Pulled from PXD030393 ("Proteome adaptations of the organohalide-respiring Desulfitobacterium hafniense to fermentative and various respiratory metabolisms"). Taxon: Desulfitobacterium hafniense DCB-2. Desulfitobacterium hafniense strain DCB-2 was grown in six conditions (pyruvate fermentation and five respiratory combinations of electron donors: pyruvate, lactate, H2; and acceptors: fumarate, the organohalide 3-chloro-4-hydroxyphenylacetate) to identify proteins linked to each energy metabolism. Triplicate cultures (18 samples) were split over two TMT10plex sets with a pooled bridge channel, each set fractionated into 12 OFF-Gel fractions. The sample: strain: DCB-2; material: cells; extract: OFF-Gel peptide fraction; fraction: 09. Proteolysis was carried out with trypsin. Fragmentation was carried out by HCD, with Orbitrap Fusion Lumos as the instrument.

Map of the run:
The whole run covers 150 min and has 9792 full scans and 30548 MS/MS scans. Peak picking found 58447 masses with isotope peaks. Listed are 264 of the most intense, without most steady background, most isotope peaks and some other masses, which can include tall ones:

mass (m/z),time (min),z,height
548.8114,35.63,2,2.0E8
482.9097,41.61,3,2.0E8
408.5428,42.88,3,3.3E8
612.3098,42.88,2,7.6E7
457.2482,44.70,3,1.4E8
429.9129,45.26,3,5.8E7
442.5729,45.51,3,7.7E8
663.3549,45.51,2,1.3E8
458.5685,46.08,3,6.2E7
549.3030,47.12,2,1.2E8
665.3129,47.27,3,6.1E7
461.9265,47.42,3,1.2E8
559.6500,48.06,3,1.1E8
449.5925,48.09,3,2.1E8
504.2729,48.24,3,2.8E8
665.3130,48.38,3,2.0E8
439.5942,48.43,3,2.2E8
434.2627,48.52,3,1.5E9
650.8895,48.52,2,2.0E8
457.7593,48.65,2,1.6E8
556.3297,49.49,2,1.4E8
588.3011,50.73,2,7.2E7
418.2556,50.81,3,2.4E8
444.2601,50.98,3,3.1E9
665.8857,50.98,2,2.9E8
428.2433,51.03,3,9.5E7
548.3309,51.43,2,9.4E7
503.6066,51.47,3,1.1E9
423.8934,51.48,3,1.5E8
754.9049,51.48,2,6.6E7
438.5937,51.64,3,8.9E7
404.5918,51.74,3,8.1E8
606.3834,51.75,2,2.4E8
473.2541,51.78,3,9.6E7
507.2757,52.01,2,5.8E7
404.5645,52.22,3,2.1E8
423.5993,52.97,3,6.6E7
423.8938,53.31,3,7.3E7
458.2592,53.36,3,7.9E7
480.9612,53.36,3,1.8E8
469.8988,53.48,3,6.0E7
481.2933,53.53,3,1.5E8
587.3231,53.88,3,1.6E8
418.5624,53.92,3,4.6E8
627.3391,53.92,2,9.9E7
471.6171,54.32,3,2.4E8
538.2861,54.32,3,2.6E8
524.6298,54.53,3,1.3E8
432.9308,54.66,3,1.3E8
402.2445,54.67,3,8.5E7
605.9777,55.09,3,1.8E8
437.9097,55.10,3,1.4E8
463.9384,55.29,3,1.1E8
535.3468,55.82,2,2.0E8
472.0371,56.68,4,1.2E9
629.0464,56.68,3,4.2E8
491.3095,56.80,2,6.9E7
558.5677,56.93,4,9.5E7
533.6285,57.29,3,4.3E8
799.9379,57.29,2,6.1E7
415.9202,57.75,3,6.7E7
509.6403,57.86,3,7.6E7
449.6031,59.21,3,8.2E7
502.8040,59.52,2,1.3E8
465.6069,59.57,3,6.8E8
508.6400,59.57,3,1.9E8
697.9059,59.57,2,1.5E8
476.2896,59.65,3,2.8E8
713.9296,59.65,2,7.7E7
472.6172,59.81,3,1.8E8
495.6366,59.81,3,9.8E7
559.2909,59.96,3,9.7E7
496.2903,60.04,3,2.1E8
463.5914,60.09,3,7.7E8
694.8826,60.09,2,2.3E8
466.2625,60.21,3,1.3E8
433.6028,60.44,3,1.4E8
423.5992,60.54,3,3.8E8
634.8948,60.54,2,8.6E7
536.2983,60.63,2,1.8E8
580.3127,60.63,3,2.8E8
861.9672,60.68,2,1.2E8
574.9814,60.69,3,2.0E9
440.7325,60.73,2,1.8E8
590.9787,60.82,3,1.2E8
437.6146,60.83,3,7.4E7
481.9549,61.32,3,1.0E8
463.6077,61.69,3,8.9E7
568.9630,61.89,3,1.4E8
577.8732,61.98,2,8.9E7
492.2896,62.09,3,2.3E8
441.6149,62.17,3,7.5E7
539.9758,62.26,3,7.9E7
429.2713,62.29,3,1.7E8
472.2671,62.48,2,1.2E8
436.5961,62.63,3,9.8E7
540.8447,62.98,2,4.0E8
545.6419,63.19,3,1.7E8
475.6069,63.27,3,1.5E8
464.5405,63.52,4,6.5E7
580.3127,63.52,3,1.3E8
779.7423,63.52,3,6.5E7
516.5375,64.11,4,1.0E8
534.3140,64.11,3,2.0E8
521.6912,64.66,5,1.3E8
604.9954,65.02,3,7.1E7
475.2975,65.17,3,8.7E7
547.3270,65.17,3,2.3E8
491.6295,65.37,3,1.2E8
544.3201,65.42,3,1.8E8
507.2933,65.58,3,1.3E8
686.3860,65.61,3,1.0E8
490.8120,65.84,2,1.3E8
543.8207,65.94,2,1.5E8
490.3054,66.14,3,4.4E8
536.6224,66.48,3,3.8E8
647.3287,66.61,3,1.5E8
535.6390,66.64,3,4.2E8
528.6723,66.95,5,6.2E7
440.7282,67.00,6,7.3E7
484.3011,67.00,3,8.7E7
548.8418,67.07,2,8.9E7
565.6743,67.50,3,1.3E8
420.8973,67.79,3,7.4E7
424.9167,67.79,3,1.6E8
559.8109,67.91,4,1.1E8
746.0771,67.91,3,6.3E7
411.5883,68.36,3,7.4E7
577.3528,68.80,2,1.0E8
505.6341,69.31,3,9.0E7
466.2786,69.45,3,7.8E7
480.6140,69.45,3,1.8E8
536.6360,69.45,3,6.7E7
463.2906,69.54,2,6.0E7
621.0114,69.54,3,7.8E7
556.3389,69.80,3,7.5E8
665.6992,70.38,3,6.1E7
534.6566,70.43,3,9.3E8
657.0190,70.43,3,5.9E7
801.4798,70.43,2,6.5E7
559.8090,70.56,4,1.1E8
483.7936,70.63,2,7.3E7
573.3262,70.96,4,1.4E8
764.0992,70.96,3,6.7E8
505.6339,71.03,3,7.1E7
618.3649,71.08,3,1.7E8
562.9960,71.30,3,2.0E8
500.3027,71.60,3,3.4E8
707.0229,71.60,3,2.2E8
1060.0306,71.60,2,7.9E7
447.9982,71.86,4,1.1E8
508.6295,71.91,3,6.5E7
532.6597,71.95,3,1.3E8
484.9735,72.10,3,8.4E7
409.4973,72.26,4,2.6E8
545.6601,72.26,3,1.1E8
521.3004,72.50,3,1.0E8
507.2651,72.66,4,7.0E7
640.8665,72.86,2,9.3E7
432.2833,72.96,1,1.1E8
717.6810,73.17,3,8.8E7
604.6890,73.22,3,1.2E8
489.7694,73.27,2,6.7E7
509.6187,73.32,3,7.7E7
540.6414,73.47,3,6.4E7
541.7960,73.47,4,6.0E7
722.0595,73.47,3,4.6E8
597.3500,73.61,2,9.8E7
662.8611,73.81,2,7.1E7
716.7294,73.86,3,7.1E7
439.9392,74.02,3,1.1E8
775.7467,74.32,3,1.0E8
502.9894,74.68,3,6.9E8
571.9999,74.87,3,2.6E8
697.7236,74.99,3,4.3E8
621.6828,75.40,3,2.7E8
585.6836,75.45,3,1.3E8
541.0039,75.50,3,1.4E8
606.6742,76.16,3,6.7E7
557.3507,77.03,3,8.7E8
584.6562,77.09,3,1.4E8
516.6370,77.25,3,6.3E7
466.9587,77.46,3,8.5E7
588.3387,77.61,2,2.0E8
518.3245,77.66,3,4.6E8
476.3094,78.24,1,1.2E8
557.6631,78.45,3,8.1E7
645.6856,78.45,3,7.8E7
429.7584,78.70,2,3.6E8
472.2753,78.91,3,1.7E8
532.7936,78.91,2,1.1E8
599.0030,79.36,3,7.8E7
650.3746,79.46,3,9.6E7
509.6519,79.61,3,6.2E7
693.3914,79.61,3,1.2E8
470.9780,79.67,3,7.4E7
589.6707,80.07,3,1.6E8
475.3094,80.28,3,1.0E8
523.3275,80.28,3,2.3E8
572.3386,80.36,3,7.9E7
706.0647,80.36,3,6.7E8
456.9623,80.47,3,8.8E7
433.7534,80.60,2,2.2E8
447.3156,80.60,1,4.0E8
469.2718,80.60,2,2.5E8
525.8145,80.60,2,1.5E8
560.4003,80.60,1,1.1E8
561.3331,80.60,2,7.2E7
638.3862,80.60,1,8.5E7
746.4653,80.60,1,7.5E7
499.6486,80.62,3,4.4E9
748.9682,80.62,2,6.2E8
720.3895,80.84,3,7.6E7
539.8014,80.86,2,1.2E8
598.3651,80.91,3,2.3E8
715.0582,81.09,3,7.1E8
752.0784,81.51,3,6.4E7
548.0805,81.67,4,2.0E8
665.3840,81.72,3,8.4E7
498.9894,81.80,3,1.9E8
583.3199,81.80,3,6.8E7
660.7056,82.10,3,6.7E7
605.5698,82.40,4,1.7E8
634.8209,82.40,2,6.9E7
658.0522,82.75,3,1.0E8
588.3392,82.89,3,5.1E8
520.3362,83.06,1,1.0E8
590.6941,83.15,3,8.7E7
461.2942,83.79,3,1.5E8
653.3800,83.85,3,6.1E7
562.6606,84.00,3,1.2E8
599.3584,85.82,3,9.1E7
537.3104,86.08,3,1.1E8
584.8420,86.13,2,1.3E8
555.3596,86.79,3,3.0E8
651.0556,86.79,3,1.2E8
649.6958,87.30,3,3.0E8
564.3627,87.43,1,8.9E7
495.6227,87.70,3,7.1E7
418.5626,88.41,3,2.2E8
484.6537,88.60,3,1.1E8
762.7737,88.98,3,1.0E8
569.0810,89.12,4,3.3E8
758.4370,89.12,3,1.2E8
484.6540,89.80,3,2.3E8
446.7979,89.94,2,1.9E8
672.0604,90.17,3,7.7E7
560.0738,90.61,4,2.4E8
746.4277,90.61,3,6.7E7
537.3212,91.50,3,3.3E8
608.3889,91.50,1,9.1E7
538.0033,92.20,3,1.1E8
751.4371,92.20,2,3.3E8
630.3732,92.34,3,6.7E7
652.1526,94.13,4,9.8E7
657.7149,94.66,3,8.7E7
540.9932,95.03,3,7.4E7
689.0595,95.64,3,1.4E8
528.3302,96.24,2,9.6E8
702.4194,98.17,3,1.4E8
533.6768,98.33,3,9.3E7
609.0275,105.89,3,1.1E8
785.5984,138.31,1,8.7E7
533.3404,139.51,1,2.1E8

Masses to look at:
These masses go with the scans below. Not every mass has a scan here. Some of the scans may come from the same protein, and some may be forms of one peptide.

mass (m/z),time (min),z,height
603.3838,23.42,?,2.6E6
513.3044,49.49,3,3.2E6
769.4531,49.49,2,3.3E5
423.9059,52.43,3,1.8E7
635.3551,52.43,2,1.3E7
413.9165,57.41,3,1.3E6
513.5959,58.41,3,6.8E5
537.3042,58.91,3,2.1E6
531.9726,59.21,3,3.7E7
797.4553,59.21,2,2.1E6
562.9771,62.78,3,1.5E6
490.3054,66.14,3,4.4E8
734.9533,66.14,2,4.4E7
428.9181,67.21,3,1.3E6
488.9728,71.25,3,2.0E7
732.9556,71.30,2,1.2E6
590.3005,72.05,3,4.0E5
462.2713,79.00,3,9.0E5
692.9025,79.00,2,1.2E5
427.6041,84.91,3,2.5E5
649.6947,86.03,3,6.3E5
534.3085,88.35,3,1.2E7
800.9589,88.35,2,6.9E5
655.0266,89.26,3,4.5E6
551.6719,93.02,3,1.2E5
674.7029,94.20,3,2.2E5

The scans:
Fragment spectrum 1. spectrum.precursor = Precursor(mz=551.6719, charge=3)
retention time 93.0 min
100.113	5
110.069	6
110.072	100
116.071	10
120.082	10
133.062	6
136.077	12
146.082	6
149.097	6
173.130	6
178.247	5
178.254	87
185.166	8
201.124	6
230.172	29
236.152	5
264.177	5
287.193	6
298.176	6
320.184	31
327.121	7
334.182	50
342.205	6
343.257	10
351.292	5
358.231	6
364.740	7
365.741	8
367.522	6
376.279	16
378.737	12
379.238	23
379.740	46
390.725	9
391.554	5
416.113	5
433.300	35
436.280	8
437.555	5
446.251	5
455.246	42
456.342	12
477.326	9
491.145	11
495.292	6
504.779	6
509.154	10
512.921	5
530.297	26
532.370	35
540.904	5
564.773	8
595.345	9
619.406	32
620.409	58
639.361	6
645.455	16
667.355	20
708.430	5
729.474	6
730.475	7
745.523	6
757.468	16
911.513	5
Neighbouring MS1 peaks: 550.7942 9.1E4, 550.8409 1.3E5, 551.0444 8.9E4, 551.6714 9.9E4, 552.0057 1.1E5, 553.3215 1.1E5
Assignments: [(110.072, "Imm-H"), (230.172, "whole tag"), (287.193, "b1"), (334.182, "b4++"), (342.205, "int. LEV"), (376.279, "y1"), (390.725, "b5++"), (433.300, "y2"), (455.246, "b6++"), (504.779, "b7++"), (530.297, "b3"), (532.370, "y3"), (639.361, "a4"), (645.455, "y4"), (667.355, "b4")]
Candidates:
  (tmt)-GWGHLEVIVGK(tmt) [99%]
Source protein: 1-acyl-sn-glycerol-3-phosphate acyltransferase (Dhaf_3386, B8G2Q4)

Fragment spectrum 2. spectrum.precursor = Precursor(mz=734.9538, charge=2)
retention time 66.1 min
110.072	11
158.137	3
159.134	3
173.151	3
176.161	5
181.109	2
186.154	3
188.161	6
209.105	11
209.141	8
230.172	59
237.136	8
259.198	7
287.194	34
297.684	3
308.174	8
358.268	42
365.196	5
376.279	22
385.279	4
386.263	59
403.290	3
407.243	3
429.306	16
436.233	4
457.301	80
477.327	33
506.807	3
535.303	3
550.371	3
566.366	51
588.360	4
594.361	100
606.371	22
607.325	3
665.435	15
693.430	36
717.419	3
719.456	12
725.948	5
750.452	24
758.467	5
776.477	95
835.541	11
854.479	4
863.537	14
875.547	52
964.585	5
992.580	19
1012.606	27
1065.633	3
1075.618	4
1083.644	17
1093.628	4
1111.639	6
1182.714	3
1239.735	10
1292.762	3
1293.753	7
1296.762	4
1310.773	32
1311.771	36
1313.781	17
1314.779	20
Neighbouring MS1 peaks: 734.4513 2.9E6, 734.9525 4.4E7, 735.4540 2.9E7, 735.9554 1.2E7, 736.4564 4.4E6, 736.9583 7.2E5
Assignments: [(110.072, "Imm-H"), (181.109, "int. AH-CO"), (209.105, "int. AH"), (209.141, "int. HV-CO"), (230.172, "whole tag"), (237.136, "int. HV"), (259.198, "a1"), (287.194, "b1"), (308.174, "int. VAH"), (358.268, "a2"), (365.196, "int. AHVG"), (376.279, "y1"), (386.263, "b2"), (407.243, "int. VAHV"), (429.306, "a3"), (457.301, "b3"), (477.327, "y2"), (506.807, "y7++"), (566.366, "a4"), (588.360, "y3-H2O"), (594.361, "b4"), (606.371, "y3"), (665.435, "a5"), (693.430, "b5"), (719.456, "y4"), (725.948, "precursor-H2O++"), (750.452, "b6"), (758.467, "y5-H2O"), (776.477, "y5"), (835.541, "a7"), (863.537, "b7"), (875.547, "y6"), (964.585, "a8"), (992.580, "b8"), (1012.606, "y7"), (1065.633, "y8-H2O"), (1075.618, "b9-H2O"), (1083.644, "y8"), (1093.628, "b9"), (1182.714, "y9")]
Candidates:
  (tmt)-GVAHVGLETK(tmt) [99%]
Source protein: 6,7-dimethyl-8-ribityllumazine synthase (ribH, B8FXB6)

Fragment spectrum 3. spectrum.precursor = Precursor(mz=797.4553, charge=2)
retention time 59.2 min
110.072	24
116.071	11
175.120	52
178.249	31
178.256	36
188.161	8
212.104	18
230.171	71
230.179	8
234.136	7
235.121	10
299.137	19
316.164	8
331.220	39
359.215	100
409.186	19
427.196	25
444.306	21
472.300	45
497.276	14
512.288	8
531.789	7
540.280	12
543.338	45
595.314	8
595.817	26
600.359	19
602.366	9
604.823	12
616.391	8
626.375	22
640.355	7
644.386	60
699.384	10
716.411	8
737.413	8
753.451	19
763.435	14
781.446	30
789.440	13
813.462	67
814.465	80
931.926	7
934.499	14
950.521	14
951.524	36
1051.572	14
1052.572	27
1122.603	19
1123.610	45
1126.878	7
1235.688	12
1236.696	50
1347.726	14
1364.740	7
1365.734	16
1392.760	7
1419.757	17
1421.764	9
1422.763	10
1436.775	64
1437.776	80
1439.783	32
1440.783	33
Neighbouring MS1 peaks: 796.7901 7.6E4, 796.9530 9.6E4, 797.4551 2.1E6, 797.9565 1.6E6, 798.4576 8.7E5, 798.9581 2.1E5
Assignments: [(110.072, "Imm-H"), (175.120, "y1"), (212.104, "int. PN"), (230.171, "whole tag"), (235.121, "int. HP"), (299.137, "int. PNS"), (331.220, "a1"), (359.215, "b1"), (427.196, "int. PNSQ"), (444.306, "a2"), (472.300, "b2"), (540.280, "int. PNSQI"), (543.338, "b3"), (595.314, "b9-H2O++"), (602.366, "y5"), (616.391, "a4"), (626.375, "b4-H2O"), (644.386, "b4"), (699.384, "y6-NH3"), (716.411, "y6"), (753.451, "a5"), (763.435, "b5-H2O"), (781.446, "b5"), (813.462, "y7"), (950.521, "y8"), (1051.572, "y9"), (1122.603, "y10"), (1235.688, "y11")]
Candidates:
  (tmt)-ELATHPNSQIVR [99%]
Source protein: ABC transporter related (Dhaf_1487, B8FP14)

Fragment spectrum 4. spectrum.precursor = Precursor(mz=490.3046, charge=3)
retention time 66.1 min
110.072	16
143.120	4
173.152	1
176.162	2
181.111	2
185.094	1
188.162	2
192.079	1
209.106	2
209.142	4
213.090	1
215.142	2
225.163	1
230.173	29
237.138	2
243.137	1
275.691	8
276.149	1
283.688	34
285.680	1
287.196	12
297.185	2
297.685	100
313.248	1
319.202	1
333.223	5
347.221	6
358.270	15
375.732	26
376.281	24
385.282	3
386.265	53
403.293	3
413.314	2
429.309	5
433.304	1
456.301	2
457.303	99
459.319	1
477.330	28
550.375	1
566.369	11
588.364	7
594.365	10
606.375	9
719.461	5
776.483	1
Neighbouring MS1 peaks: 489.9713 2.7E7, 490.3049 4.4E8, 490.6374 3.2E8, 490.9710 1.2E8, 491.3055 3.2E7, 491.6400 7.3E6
Same neutral mass as scan 2, in a different charge state and at about the same time. Recurring here: that scan's b2, b3, b4, y1, y2, y3, y4 and y5.
Assignments: [(110.072, "Imm-H"), (181.111, "int. AH-CO"), (209.106, "int. AH"), (209.142, "int. HV-CO"), (215.142, "int. LE-CO"), (230.173, "whole tag"), (237.138, "int. HV"), (243.137, "int. LE"), (287.196, "b1"), (297.685, "b4++"), (347.221, "b5++"), (358.270, "a2"), (375.732, "b6++"), (376.281, "y1"), (386.265, "b2"), (429.309, "a3"), (457.303, "b3"), (459.319, "y2-H2O"), (477.330, "y2"), (566.369, "a4"), (588.364, "y3-H2O"), (594.365, "b4"), (606.375, "y3"), (719.461, "y4"), (776.483, "y5")]
Candidates:
  (tmt)-GVAHVGLETK(tmt) [99%]
Source protein: 6,7-dimethyl-8-ribityllumazine synthase (ribH, B8FXB6)

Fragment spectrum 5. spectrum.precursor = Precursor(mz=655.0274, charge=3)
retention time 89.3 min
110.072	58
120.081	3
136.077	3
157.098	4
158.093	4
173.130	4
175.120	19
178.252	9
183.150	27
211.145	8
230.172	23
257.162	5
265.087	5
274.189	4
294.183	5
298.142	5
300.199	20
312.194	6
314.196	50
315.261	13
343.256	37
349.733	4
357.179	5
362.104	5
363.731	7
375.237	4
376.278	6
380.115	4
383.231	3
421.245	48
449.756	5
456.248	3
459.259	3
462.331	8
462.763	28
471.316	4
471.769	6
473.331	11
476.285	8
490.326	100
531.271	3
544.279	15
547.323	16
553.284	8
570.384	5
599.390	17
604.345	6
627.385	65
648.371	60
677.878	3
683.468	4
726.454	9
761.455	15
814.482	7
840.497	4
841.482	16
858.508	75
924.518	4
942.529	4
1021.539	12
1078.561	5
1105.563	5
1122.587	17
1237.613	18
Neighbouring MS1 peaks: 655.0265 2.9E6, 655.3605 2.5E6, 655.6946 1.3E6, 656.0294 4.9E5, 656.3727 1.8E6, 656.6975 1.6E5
Assignments: [(110.072, "Imm-H"), (120.081, "Imm-F"), (158.093, "y1-NH3"), (175.120, "y1"), (183.150, "int. PI-CO"), (211.145, "int. PI"), (230.172, "whole tag"), (257.162, "y2-NH3"), (265.087, "int. TM(diox)"), (274.189, "y2"), (294.183, "int. PIT-H2O"), (312.194, "int. PIT"), (314.196, "b3++"), (315.261, "a1"), (343.256, "b1"), (362.104, "int. DTM(diox)-H2O"), (363.731, "b4++"), (375.237, "y3"), (380.115, "int. DTM(diox)"), (383.231, "int. PITA"), (421.245, "b5++"), (459.259, "y4-NH3"), (462.331, "a2"), (462.763, "b6-H2O++"), (471.769, "b6++"), (476.285, "y4"), (490.326, "b2"), (544.279, "b7-H2O++"), (547.323, "y5"), (553.284, "b7++"), (599.390, "a3"), (627.385, "b3"), (648.371, "y6"), (726.454, "b4"), (761.455, "y7"), (840.497, "y8-H2O"), (841.482, "b5"), (858.508, "y8"), (924.518, "b6-H2O"), (942.529, "b6"), (1021.539, "y9"), (1105.563, "b7"), (1122.587, "y10"), (1237.613, "y11")]
Candidates:
  (tmt)-IFHVDTM(diox)PITATTVR [90%]
Source protein: Aspartate-semialdehyde dehydrogenase (asd, B8FQZ0)

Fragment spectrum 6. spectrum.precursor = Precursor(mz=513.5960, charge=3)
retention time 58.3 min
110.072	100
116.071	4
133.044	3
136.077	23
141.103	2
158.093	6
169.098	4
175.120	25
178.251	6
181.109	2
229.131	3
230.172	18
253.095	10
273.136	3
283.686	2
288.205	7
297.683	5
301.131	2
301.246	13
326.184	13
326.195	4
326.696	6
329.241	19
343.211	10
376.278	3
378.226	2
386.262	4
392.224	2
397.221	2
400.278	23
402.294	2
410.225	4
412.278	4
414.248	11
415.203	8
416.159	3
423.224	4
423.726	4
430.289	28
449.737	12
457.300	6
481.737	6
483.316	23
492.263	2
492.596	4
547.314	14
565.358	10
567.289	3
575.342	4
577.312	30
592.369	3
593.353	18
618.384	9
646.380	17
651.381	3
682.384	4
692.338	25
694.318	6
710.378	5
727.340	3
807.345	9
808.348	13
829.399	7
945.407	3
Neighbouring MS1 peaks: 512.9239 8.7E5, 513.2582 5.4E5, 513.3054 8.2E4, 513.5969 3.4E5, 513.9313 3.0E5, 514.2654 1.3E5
Assignments: [(110.072, "Imm-H"), (136.077, "Imm-Y"), (141.103, "int. AP-CO"), (158.093, "y1-NH3"), (169.098, "int. AP"), (175.120, "y1"), (229.131, "y2-NH3"), (230.172, "whole tag"), (253.095, "int. HD"), (273.136, "int. YH-CO"), (301.131, "int. YH"), (301.246, "a1"), (326.184, "y3-NH3"), (329.241, "b1"), (343.211, "y3"), (397.221, "y4-NH3"), (400.278, "b2"), (414.248, "y4"), (415.203, "y7++"), (416.159, "int. YHD"), (481.737, "b6++"), (483.316, "b3-CH4SO"), (492.263, "precursor-CH4SO+++"), (547.314, "b3"), (577.312, "y5"), (646.380, "b4-CH4SO"), (682.384, "a4"), (692.338, "y6"), (710.378, "b4"), (829.399, "y7")]
Candidates:
  (tmt)-VAM(ox)YHDYAPAR [99%]
Source protein: Molybdopterin oxidoreductase (Dhaf_4690, B8FXT6)

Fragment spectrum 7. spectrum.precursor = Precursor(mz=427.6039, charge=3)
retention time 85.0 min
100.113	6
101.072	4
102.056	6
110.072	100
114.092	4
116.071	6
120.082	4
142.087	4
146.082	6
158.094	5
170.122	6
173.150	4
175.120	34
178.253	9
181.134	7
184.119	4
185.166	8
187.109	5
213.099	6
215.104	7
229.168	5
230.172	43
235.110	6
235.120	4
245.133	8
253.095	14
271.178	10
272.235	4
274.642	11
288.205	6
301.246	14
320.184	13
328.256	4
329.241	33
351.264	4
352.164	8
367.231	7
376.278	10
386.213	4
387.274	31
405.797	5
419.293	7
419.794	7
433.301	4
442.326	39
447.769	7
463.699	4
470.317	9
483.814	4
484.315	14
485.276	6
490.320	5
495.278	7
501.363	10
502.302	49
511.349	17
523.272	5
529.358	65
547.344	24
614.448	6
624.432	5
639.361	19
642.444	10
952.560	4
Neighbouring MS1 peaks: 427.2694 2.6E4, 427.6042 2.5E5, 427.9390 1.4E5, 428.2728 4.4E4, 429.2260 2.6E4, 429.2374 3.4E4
Assignments: [(110.072, "Imm-H"), (158.094, "y1-NH3"), (175.120, "y1"), (187.109, "int. N(deam)V-CO"), (215.104, "int. N(deam)V"), (230.172, "whole tag"), (253.095, "int. HN(deam)"), (271.178, "y2-NH3"), (288.205, "y2"), (301.246, "a1"), (320.184, "y5++"), (329.241, "b1"), (352.164, "int. HN(deam)V"), (387.274, "y3"), (442.326, "b2"), (447.769, "b6++"), (485.276, "y4-NH3"), (501.363, "a3"), (502.302, "y4"), (511.349, "b3-H2O"), (529.358, "b3"), (614.448, "a4"), (624.432, "b4-H2O"), (639.361, "y5"), (642.444, "b4"), (952.560, "y8")]
Candidates:
  (tmt)-VLSIHN(deam)VIR [99%]
Source protein: Homoserine dehydrogenase (Dhaf_2479, B8FU93)

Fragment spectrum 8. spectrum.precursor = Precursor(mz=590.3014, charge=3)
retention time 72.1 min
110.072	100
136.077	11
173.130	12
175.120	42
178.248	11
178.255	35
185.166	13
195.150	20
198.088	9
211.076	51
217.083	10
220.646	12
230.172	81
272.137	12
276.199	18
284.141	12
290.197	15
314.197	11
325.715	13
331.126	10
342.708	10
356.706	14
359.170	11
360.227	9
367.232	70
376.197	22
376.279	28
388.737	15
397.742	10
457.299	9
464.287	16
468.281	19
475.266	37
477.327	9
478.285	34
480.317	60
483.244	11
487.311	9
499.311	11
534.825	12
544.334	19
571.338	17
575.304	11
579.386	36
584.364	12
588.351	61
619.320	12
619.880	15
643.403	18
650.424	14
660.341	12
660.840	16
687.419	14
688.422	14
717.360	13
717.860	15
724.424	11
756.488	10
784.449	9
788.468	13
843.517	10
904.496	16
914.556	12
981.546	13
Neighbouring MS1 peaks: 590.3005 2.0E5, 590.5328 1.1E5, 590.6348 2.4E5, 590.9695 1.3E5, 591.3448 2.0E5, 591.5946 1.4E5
Assignments: no assignments
Candidates: no reliable match

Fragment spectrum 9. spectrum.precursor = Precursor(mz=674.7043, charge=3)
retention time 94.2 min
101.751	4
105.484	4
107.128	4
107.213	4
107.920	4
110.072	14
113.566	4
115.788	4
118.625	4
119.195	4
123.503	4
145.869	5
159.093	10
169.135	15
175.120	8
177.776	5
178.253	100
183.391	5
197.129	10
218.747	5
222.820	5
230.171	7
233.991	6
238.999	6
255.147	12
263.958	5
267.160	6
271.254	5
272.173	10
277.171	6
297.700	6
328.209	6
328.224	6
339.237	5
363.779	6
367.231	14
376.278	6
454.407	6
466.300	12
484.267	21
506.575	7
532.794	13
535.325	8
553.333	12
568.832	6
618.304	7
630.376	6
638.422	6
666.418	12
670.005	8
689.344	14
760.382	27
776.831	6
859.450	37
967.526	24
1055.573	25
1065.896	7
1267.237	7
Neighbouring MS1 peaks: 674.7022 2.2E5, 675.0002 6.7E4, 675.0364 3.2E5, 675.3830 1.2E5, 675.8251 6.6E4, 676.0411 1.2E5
Assignments: [(110.072, "Imm-H"), (159.093, "Imm-W"), (169.135, "int. PV-CO"), (175.120, "y1"), (197.129, "int. PV"), (230.171, "whole tag"), (255.147, "y2-NH3"), (272.173, "y2"), (277.171, "b3++"), (339.237, "a1"), (367.231, "b1"), (466.300, "b2"), (484.267, "b6++"), (532.794, "b7++"), (535.325, "b3-H2O"), (553.333, "b3"), (618.304, "y5"), (638.422, "a4"), (666.418, "b4"), (689.344, "y6"), (760.382, "y7"), (859.450, "y8"), (967.526, "b6"), (1055.573, "y10")]
Candidates:
  (tmt)-HVSIWDPVVAAC(cam)SVPR [99%]
Source protein: 1-acyl-sn-glycerol-3-phosphate acyltransferase (Dhaf_3386, B8G2Q4)

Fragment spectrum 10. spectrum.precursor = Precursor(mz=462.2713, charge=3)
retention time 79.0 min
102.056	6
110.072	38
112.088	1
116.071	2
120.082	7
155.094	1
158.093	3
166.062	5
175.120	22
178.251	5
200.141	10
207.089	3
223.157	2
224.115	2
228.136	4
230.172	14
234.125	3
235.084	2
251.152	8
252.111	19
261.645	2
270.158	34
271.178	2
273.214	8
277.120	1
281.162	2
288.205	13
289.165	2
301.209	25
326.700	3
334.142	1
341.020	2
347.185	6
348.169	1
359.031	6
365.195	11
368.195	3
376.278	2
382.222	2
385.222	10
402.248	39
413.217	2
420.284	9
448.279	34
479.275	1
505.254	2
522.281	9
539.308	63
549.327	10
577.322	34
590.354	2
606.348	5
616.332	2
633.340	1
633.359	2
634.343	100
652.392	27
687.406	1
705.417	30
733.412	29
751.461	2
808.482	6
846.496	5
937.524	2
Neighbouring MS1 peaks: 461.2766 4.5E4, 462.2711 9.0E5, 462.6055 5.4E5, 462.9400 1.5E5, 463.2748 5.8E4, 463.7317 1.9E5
Assignments: [(110.072, "Imm-H"), (112.088, "Imm-R-NH3"), (120.082, "Imm-F"), (158.093, "y1-NH3"), (175.120, "y1"), (200.141, "int. NI-CO"), (223.157, "int. IH-CO"), (224.115, "int. HN-CO"), (228.136, "int. NI"), (230.172, "whole tag"), (251.152, "int. IH"), (252.111, "int. HN"), (261.645, "y4-NH3++"), (270.158, "y4++"), (271.178, "y2-NH3"), (273.214, "a1"), (277.120, "int. FQ(deam)"), (288.205, "y2"), (301.209, "b1"), (326.700, "y5++"), (334.142, "int. FQ(deam)G"), (365.195, "int. IHN"), (385.222, "y3-NH3"), (402.248, "y3"), (420.284, "a2"), (448.279, "b2"), (522.281, "y4-NH3"), (539.308, "y4"), (549.327, "a3"), (577.322, "b3"), (606.348, "a4"), (616.332, "b4-H2O"), (634.343, "b4"), (652.392, "y5"), (705.417, "a5"), (733.412, "b5"), (751.461, "y6"), (808.482, "y7"), (846.496, "b6"), (937.524, "y8")]
Candidates:
  (tmt)-AFQ(deam)GVIHNIR [99%]
Source protein: Methyl-accepting chemotaxis sensory transducer (Dhaf_0283, B8G0T2)

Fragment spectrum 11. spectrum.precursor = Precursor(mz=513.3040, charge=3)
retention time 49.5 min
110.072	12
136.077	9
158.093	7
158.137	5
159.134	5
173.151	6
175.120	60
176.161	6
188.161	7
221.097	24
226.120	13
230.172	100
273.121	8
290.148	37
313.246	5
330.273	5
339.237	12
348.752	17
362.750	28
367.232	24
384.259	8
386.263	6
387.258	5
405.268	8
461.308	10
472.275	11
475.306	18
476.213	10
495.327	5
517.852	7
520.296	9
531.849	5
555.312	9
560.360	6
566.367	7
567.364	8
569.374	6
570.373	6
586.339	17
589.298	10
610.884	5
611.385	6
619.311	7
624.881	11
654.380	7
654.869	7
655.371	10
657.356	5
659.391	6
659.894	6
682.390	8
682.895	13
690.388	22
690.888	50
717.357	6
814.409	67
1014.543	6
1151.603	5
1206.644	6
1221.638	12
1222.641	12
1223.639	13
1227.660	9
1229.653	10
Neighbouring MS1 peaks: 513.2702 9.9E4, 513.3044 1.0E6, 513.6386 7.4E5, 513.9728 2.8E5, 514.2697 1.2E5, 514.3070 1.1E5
Assignments: [(110.072, "Imm-H"), (158.093, "y1-NH3"), (175.120, "y1"), (230.172, "whole tag"), (273.121, "y2-NH3"), (290.148, "y2"), (339.237, "a1"), (362.750, "b2++"), (367.232, "b1"), (475.306, "b4++"), (476.213, "y4"), (531.849, "b5++"), (560.360, "b6++"), (586.339, "y8++"), (589.298, "y5"), (624.881, "b7++"), (682.390, "b8++"), (682.895, "b8++ M+1"), (717.357, "y6"), (814.409, "y7")]
Candidates:
  (tmt)-HK(tmt)PQIGEDR [99%]
Source protein: Nitrous oxide-stimulated promoter (Dhaf_0801, B8FWX8)

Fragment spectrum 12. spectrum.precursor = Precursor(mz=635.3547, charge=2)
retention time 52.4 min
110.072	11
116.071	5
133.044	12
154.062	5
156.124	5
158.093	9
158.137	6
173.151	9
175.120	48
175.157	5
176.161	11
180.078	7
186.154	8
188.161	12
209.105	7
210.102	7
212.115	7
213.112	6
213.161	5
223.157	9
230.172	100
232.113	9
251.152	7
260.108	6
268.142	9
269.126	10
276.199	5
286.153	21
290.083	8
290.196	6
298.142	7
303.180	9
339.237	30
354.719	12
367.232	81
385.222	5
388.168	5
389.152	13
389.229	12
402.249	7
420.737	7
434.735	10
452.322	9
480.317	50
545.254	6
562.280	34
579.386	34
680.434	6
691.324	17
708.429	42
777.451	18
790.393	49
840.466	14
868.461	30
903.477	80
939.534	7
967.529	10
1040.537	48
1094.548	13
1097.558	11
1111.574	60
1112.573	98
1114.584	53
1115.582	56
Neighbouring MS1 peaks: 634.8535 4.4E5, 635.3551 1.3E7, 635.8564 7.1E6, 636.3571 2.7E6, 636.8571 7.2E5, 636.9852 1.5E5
Assignments: [(110.072, "Imm-H"), (133.044, "Imm-C(cam)"), (158.093, "y1-NH3"), (175.120, "y1"), (213.161, "int. IV"), (230.172, "whole tag"), (232.113, "int. C(cam)V-CO"), (260.108, "int. C(cam)V"), (286.153, "y2-NH3"), (290.083, "int. EC(cam)"), (303.180, "y2"), (339.237, "a1"), (354.719, "b4++"), (367.232, "b1"), (385.222, "y3-NH3"), (388.168, "int. C(cam)VQ"), (389.152, "int. VEC(cam)"), (402.249, "y3"), (434.735, "b5++"), (452.322, "a2"), (480.317, "b2"), (545.254, "y4-NH3"), (562.280, "y4"), (579.386, "b3"), (680.434, "a4"), (691.324, "y5"), (708.429, "b4"), (790.393, "y6"), (840.466, "a5"), (868.461, "b5"), (903.477, "y7"), (939.534, "a6"), (967.529, "b6")]
Candidates:
  (tmt)-HIVEC(cam)VQR [99%]
Source protein: Protein-glutamate methylesterase/protein-glutamine glutaminase (cheB, Q24T61)

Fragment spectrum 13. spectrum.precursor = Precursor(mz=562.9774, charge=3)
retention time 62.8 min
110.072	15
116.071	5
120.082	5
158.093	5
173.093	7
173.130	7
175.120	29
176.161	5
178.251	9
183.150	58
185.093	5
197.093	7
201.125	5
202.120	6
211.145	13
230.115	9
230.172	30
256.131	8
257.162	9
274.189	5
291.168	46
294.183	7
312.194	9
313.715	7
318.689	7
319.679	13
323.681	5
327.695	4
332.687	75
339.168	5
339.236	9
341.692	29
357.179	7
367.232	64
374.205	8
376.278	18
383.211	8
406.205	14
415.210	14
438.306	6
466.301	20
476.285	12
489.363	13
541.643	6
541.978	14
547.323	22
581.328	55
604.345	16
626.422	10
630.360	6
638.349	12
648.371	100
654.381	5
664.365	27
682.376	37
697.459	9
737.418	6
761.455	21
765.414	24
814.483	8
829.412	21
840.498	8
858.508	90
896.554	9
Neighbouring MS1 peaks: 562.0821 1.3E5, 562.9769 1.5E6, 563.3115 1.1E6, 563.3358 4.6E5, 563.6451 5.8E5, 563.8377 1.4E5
Relative to scan 5, this peptide measures about 276.15 Da lighter. Recurring here: that scan's y1, y2, y4, y5, y6, y7 and y8. Moved by the same mass, divided by the ion's charge: that scan's b7 to 829.412 (b5 here), b7++ to 415.210 (b5++ here).
Assignments: [(110.072, "Imm-H"), (158.093, "y1-NH3"), (173.093, "int. TA"), (173.130, "int. TV-CO"), (175.120, "y1"), (183.150, "int. PI-CO"), (201.125, "int. TV"), (211.145, "int. PI"), (230.172, "whole tag"), (257.162, "y2-NH3"), (274.189, "y2"), (291.168, "b3++"), (294.183, "int. PIT-H2O"), (312.194, "int. PIT"), (332.687, "b4-H2O++"), (339.236, "a1"), (341.692, "b4++"), (367.232, "b1"), (406.205, "b5-H2O++"), (415.210, "b5++"), (438.306, "a2"), (466.301, "b2"), (476.285, "y4"), (541.643, "precursor-CH4SO+++"), (547.323, "y5"), (581.328, "b3"), (630.360, "y6-H2O"), (648.371, "y6"), (654.381, "a4"), (664.365, "b4-H2O"), (682.376, "b4"), (761.455, "y7"), (765.414, "b5-CH4SO"), (829.412, "b5"), (840.498, "y8-H2O"), (858.508, "y8")]
Candidates:
  (tmt)-HVDTM(ox)PITATTVR [99%]
Source protein: Aspartate-semialdehyde dehydrogenase (asd, B8FQZ0)

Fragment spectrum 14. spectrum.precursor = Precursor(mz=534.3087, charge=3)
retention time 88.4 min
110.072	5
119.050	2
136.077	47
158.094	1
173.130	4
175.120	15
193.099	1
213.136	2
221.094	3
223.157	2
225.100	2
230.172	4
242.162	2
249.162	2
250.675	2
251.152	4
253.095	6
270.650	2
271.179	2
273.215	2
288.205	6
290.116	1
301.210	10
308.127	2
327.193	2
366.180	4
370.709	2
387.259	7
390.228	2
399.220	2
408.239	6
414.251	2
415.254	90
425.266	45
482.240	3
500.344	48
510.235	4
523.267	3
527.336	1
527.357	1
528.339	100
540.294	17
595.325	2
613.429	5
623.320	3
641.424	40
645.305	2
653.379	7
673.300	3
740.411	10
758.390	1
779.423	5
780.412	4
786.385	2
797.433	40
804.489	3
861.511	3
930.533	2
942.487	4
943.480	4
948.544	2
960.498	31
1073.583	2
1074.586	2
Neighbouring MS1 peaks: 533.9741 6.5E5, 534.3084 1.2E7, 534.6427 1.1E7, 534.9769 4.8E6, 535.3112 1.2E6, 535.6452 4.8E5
Assignments: [(110.072, "Imm-H"), (136.077, "Imm-Y"), (158.094, "y1-NH3"), (175.120, "y1"), (193.099, "int. YG-CO"), (213.136, "y3++"), (221.094, "int. YG"), (223.157, "int. HL-CO"), (225.100, "int. DH-CO"), (230.172, "whole tag"), (251.152, "int. HL"), (253.095, "int. DH"), (270.650, "y4++"), (271.179, "y2-NH3"), (273.215, "a1"), (288.205, "y2"), (290.116, "int. YGS-H2O"), (301.210, "b1"), (308.127, "int. YGS"), (327.193, "y5++"), (366.180, "int. IDH"), (370.709, "y6++"), (387.259, "a2"), (399.220, "y7++"), (408.239, "y3-NH3"), (415.254, "b2"), (425.266, "y3"), (500.344, "a3"), (523.267, "y4-NH3"), (528.339, "b3"), (540.294, "y4"), (613.429, "a4"), (641.424, "b4"), (653.379, "y5"), (740.411, "y6"), (779.423, "y7-H2O"), (780.412, "y7-NH3"), (797.433, "y7"), (804.489, "b5"), (861.511, "b6"), (930.533, "b7-H2O"), (942.487, "y8-H2O"), (943.480, "y8-NH3"), (948.544, "b7"), (960.498, "y8"), (1073.583, "y9"), (1074.586, "y9 M+1")]
Candidates:
  (tmt)-ANILYGSIDHLR [99%]
Source protein: ABC transporter related (Dhaf_1487, B8FP14)

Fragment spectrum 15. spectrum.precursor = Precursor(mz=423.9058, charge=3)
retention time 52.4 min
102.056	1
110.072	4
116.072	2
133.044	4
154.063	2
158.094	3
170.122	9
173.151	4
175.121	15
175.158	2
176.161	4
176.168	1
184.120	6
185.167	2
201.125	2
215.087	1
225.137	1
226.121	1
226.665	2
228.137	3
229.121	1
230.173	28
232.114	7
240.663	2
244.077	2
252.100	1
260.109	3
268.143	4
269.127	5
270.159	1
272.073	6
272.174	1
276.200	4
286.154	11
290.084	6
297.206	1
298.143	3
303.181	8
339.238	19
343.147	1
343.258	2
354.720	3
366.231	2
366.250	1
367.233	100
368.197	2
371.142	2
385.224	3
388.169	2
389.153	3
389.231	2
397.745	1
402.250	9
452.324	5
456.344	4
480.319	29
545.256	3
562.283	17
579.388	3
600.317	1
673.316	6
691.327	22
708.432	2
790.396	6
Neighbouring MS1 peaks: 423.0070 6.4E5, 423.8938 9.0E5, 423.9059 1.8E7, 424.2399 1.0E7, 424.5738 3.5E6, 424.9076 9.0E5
Same neutral mass as scan 12, in a different charge state and at about the same time. Recurring here: that scan's b4, b4++, y1, y2, y3, y4, y5 and y6.
Assignments: [(102.056, "Imm-E"), (110.072, "Imm-H"), (133.044, "Imm-C(cam)"), (158.094, "y1-NH3"), (175.121, "y1"), (184.120, "b1++"), (201.125, "int. VE-CO"), (228.137, "int. VQ"), (229.121, "int. VE"), (230.173, "whole tag"), (232.114, "int. C(cam)V-CO"), (240.663, "b2++"), (260.109, "int. C(cam)V"), (272.073, "int. EC(cam)-H2O"), (286.154, "y2-NH3"), (290.084, "int. EC(cam)"), (303.181, "y2"), (339.238, "a1"), (354.720, "b4++"), (367.233, "b1"), (371.142, "int. VEC(cam)-H2O"), (385.224, "y3-NH3"), (388.169, "int. C(cam)VQ"), (389.153, "int. VEC(cam)"), (402.250, "y3"), (452.324, "a2"), (480.319, "b2"), (545.256, "y4-NH3"), (562.283, "y4"), (579.388, "b3"), (673.316, "y5-H2O"), (691.327, "y5"), (708.432, "b4"), (790.396, "y6")]
Candidates:
  (tmt)-HIVEC(cam)VQR [99%]
Source protein: Protein-glutamate methylesterase/protein-glutamine glutaminase (cheB, Q24T61)

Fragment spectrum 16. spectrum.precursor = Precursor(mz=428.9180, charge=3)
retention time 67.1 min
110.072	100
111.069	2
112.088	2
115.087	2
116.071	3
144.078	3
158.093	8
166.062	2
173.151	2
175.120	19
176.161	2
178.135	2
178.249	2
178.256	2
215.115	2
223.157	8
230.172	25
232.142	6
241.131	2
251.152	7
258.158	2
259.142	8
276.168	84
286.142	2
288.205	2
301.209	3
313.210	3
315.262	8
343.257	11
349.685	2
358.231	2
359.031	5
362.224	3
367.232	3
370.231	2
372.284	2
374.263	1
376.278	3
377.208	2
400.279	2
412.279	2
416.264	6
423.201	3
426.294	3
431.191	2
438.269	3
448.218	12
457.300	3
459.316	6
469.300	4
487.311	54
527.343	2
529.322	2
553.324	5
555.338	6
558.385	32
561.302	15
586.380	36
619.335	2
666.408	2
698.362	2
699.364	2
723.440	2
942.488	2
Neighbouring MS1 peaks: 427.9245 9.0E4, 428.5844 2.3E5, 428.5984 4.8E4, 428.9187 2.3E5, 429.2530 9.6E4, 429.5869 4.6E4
Assignments: [(110.072, "Imm-H"), (112.088, "Imm-R-NH3"), (158.093, "y1-NH3"), (175.120, "y1"), (230.172, "whole tag"), (288.205, "y2"), (377.208, "b1"), (416.264, "y3"), (426.294, "b2-CH4SO"), (553.324, "y4"), (555.338, "b3-CH4SO"), (619.335, "b3"), (666.408, "y5")]
Candidates:
  (tmt)-M(ox)IELHQLR [99%]
Source protein: Transcriptional regulator, LysR family (Dhaf_1778, B8FQ10)

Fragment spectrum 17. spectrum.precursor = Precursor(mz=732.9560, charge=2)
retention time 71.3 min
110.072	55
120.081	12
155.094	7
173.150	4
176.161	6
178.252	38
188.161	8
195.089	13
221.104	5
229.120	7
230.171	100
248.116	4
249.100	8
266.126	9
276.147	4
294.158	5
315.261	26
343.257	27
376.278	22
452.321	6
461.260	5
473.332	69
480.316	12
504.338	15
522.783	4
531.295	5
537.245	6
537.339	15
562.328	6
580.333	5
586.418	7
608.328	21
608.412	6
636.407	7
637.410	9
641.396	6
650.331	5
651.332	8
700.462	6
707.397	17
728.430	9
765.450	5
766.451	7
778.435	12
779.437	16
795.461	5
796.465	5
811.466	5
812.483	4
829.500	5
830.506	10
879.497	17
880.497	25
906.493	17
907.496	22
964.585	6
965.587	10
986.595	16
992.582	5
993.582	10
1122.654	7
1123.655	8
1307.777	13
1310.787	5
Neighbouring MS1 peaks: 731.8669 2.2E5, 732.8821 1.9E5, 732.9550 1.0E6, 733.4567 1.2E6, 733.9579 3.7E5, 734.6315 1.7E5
Assignments: [(110.072, "Imm-H"), (230.171, "whole tag"), (294.158, "int. HGV"), (315.261, "a1"), (343.257, "b1"), (376.278, "y1"), (452.321, "a2"), (473.332, "y2"), (480.316, "b2"), (537.339, "b3"), (586.418, "y3"), (608.412, "a4"), (636.407, "b4"), (700.462, "y4"), (765.450, "b5"), (812.483, "y5-NH3"), (829.500, "y5"), (879.497, "b6"), (964.585, "a7"), (992.582, "b7"), (1122.654, "y8"), (1123.655, "y8 M+1")]
Candidates:
  (tmt)-IHGVENLPK(tmt) [99%]
Source protein: 1-acyl-sn-glycerol-3-phosphate acyltransferase (Dhaf_3386, B8G2Q4)

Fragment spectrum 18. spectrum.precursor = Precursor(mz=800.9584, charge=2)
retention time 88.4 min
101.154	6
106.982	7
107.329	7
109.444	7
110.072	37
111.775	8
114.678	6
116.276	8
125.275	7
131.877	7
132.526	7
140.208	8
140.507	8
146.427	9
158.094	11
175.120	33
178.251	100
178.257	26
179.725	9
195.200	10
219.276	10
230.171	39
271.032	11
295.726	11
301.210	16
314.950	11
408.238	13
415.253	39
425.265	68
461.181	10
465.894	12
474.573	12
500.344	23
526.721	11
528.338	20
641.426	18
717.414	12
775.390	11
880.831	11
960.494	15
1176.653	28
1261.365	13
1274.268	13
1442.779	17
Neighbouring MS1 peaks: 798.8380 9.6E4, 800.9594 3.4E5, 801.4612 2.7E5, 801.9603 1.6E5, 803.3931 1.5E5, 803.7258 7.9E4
The same neutral mass as scan 14, in a different charge state and at about the same time. Shared peaks include scan 14's b1, b2, b3, b4, y1, y3 and y8.
Assignments: [(110.072, "Imm-H"), (158.094, "y1-NH3"), (175.120, "y1"), (230.171, "whole tag"), (301.210, "b1"), (408.238, "y3-NH3"), (415.253, "b2"), (425.265, "y3"), (500.344, "a3"), (528.338, "b3"), (641.426, "b4"), (960.494, "y8"), (1176.653, "b9")]
Candidates:
  (tmt)-ANILYGSIDHLR [99%]
Source protein: ABC transporter related (Dhaf_1487, B8FP14)

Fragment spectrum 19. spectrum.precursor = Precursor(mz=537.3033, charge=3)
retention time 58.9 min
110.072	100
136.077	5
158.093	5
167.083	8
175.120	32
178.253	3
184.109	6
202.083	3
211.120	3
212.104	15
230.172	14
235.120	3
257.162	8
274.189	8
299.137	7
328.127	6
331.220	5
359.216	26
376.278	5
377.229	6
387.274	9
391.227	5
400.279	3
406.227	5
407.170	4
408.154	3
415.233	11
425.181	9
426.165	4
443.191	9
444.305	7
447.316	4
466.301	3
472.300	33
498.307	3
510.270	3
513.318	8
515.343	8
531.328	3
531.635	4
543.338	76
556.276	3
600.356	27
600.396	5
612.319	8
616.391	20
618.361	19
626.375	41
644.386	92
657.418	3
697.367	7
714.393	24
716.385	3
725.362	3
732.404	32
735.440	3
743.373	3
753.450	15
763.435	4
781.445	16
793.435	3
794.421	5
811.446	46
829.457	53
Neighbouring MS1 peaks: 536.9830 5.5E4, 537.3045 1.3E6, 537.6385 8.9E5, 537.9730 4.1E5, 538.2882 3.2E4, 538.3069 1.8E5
Assignments: no assignments
Candidates: unassigned

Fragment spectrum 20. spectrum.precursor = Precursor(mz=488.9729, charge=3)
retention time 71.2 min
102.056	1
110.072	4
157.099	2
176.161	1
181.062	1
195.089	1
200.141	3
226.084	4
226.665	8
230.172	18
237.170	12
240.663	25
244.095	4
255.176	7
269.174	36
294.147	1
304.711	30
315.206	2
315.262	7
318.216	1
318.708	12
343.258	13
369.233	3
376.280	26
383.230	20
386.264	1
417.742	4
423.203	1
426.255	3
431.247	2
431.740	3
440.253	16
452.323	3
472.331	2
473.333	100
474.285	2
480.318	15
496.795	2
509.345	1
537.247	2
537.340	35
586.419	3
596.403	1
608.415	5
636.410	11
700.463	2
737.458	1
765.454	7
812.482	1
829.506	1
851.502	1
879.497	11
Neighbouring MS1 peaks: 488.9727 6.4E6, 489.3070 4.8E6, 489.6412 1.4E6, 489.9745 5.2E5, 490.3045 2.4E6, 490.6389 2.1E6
Same neutral mass as scan 17, in a different charge state and at about the same time. Shared peaks include that scan's b4, b5, b6, y1, y2, y3, y4 and y5.
Assignments: [(102.056, "Imm-E"), (110.072, "Imm-H"), (157.099, "int. GV"), (195.089, "int. HG"), (226.084, "int. EN-H2O"), (230.172, "whole tag"), (237.170, "y2++"), (240.663, "b2++"), (244.095, "int. EN"), (269.174, "b3++"), (315.262, "a1"), (318.708, "b4++"), (343.258, "b1"), (376.280, "y1"), (383.230, "b5++"), (423.203, "int. HGVE"), (431.247, "b6-H2O++"), (431.740, "b6-NH3++"), (440.253, "b6++"), (452.323, "a2"), (473.333, "y2"), (480.318, "b2"), (496.795, "b7++"), (509.345, "a3"), (537.340, "b3"), (586.419, "y3"), (608.415, "a4"), (636.410, "b4"), (700.463, "y4"), (737.458, "a5"), (765.454, "b5"), (812.482, "y5-NH3"), (829.506, "y5"), (851.502, "a6"), (879.497, "b6")]
Candidates:
  (tmt)-IHGVENLPK(tmt) [99%]
Source protein: 1-acyl-sn-glycerol-3-phosphate acyltransferase (Dhaf_3386, B8G2Q4)

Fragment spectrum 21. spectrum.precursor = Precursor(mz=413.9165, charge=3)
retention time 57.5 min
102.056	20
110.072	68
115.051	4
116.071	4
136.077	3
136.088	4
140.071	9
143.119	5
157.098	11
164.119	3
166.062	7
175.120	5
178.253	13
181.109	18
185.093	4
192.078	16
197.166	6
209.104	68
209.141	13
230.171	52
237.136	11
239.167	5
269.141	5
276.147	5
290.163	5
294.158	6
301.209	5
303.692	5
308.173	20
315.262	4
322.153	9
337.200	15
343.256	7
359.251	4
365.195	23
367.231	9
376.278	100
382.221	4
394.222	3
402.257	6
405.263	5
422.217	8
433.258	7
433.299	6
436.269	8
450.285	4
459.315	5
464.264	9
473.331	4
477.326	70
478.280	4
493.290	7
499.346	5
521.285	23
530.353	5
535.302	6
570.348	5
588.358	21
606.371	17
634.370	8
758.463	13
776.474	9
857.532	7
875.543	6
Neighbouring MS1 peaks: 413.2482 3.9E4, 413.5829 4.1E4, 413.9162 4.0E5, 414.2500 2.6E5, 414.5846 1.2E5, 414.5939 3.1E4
Compared with scan 4, the neutral mass is about 229.16 Da lighter. The peaks in common include scan 4's y1, y2, y3 and y5. Shifted by that mass: that scan's b2 to 157.098, b4 to 365.195.
Assignments: [(102.056, "Imm-E"), (110.072, "Imm-H"), (157.098, "b2"), (181.109, "int. AH-CO"), (209.104, "int. AH"), (209.141, "int. HV-CO"), (230.171, "whole tag"), (237.136, "int. HV"), (239.167, "y2++"), (294.158, "int. HVG"), (303.692, "y3++"), (308.173, "int. VAH"), (337.200, "a4"), (359.251, "y1-NH3"), (365.195, "b4"), (376.278, "y1"), (436.269, "a5"), (459.315, "y2-H2O"), (464.264, "b5"), (477.326, "y2"), (493.290, "a6"), (521.285, "b6"), (588.358, "y3-H2O"), (606.371, "y3"), (634.370, "b7"), (758.463, "y5-H2O"), (776.474, "y5"), (857.532, "y6-H2O"), (875.543, "y6")]
Candidates:
  GVAHVGLETK(tmt) [98%]
Source protein: 6,7-dimethyl-8-ribityllumazine synthase (ribH, B8FXB6)

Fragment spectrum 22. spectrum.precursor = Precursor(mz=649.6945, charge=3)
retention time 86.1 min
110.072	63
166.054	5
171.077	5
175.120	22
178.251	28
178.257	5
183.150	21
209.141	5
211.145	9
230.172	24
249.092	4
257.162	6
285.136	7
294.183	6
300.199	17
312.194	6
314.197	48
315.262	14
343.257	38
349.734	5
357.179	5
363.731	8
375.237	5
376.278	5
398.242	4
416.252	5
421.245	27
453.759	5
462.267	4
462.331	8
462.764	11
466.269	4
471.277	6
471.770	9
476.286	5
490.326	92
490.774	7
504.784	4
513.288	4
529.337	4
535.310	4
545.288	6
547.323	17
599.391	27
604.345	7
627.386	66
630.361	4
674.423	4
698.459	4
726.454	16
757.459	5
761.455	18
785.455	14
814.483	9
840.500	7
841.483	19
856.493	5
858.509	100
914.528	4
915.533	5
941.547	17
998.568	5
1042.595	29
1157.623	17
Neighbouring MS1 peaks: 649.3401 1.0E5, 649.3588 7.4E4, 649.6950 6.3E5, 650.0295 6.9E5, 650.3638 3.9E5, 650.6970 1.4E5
Compared with scan 13, the neutral mass is about 260.15 Da heavier. Recurring here: scan 13's y1, y4, y5, y7 and y8. Shifted by that mass, divided by the ion's charge: scan 13's b1 to 627.386 (b3 here), b2 to 726.454 (b4 here), b3 to 841.483 (b5 here), b3++ to 421.245 (b5++ here), b4++ to 471.770 (b6++ here).
Assignments: [(110.072, "Imm-H"), (175.120, "y1"), (183.150, "int. PI-CO"), (211.145, "int. PI"), (230.172, "whole tag"), (249.092, "int. TM(ox)"), (257.162, "y2-NH3"), (285.136, "int. FH"), (294.183, "int. PIT-H2O"), (312.194, "int. PIT"), (314.197, "b3++"), (315.262, "a1"), (343.257, "b1"), (363.731, "b4++"), (375.237, "y3"), (421.245, "b5++"), (462.331, "a2"), (462.764, "b6-H2O++"), (471.770, "b6++"), (476.286, "y4"), (490.326, "b2"), (545.288, "b7++"), (547.323, "y5"), (599.391, "a3"), (627.386, "b3"), (630.361, "y6-H2O"), (698.459, "a4"), (726.454, "b4"), (761.455, "y7"), (840.500, "y8-H2O"), (841.483, "b5"), (858.509, "y8"), (941.547, "y9-CH4SO"), (1042.595, "y10-CH4SO"), (1157.623, "y11-CH4SO")]
Candidates:
  (tmt)-IFHVDTM(ox)PITATTVR [99%]
Source protein: Aspartate-semialdehyde dehydrogenase (asd, B8FQZ0)

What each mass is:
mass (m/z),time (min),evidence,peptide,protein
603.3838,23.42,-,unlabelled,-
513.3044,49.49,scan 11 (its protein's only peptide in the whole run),(tmt)-HK(tmt)PQIGEDR,Nitrous oxide-stimulated promoter (B8FWX8) (rests on one peptide)
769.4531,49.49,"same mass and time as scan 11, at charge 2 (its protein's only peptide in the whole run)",(tmt)-HK(tmt)PQIGEDR,Nitrous oxide-stimulated promoter (B8FWX8) (rests on one peptide)
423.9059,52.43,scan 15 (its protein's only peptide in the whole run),(tmt)-HIVEC(cam)VQR,cheB (rests on one peptide)
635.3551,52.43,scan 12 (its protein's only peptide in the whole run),(tmt)-HIVEC(cam)VQR,cheB (rests on one peptide)
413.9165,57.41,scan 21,GVAHVGLETK(tmt),ribH
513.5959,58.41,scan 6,(tmt)-VAM(ox)YHDYAPAR,Molybdopterin oxidoreductase (B8FXT6)
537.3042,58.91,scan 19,unlabelled,-
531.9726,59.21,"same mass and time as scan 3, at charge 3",(tmt)-ELATHPNSQIVR,ABC transporter related (B8FP14)
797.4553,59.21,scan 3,(tmt)-ELATHPNSQIVR,ABC transporter related (B8FP14)
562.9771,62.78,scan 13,(tmt)-HVDTM(ox)PITATTVR,asd
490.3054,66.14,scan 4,(tmt)-GVAHVGLETK(tmt),ribH
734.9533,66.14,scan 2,(tmt)-GVAHVGLETK(tmt),ribH
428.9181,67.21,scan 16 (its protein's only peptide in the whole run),(tmt)-M(ox)IELHQLR,"Transcriptional regulator, LysR family (B8FQ10) (rests on one peptide)"
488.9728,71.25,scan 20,(tmt)-IHGVENLPK(tmt),1-acyl-sn-glycerol-3-phosphate acyltransferase (B8G2Q4)
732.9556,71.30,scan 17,(tmt)-IHGVENLPK(tmt),1-acyl-sn-glycerol-3-phosphate acyltransferase (B8G2Q4)
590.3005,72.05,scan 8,unlabelled,-
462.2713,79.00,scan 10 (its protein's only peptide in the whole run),(tmt)-AFQ(deam)GVIHNIR,Methyl-accepting chemotaxis sensory transducer (B8G0T2) (rests on one peptide)
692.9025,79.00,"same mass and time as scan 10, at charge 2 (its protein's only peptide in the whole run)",(tmt)-AFQ(deam)GVIHNIR,Methyl-accepting chemotaxis sensory transducer (B8G0T2) (rests on one peptide)
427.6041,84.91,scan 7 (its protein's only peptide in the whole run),(tmt)-VLSIHN(deam)VIR,Homoserine dehydrogenase (B8FU93) (rests on one peptide)
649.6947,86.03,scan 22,(tmt)-IFHVDTM(ox)PITATTVR,asd
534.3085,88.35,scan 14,(tmt)-ANILYGSIDHLR,ABC transporter related (B8FP14)
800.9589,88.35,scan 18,(tmt)-ANILYGSIDHLR,ABC transporter related (B8FP14)
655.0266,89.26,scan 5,(tmt)-IFHVDTM(diox)PITATTVR,asd
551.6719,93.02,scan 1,(tmt)-GWGHLEVIVGK(tmt),1-acyl-sn-glycerol-3-phosphate acyltransferase (B8G2Q4)
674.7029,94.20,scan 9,(tmt)-HVSIWDPVVAAC(cam)SVPR,1-acyl-sn-glycerol-3-phosphate acyltransferase (B8G2Q4)

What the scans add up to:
- Scans 1, 9, 17 and 20: 3 peptides of 1-acyl-sn-glycerol-3-phosphate acyltransferase (Dhaf_3386, B8G2Q4). These scans cover residues 22-30, 40-55 and 153-163 of its 196 residues.
- Scans 3, 14 and 18: 2 peptides of ABC transporter related (Dhaf_1487, B8FP14). These scans cover residues 256-267 and 291-302 of its 340 residues.
- Scans 5, 13 and 22: 2 peptides of Aspartate-semialdehyde dehydrogenase (asd, B8FQZ0). These scans cover residues 218-232 of its 329 residues.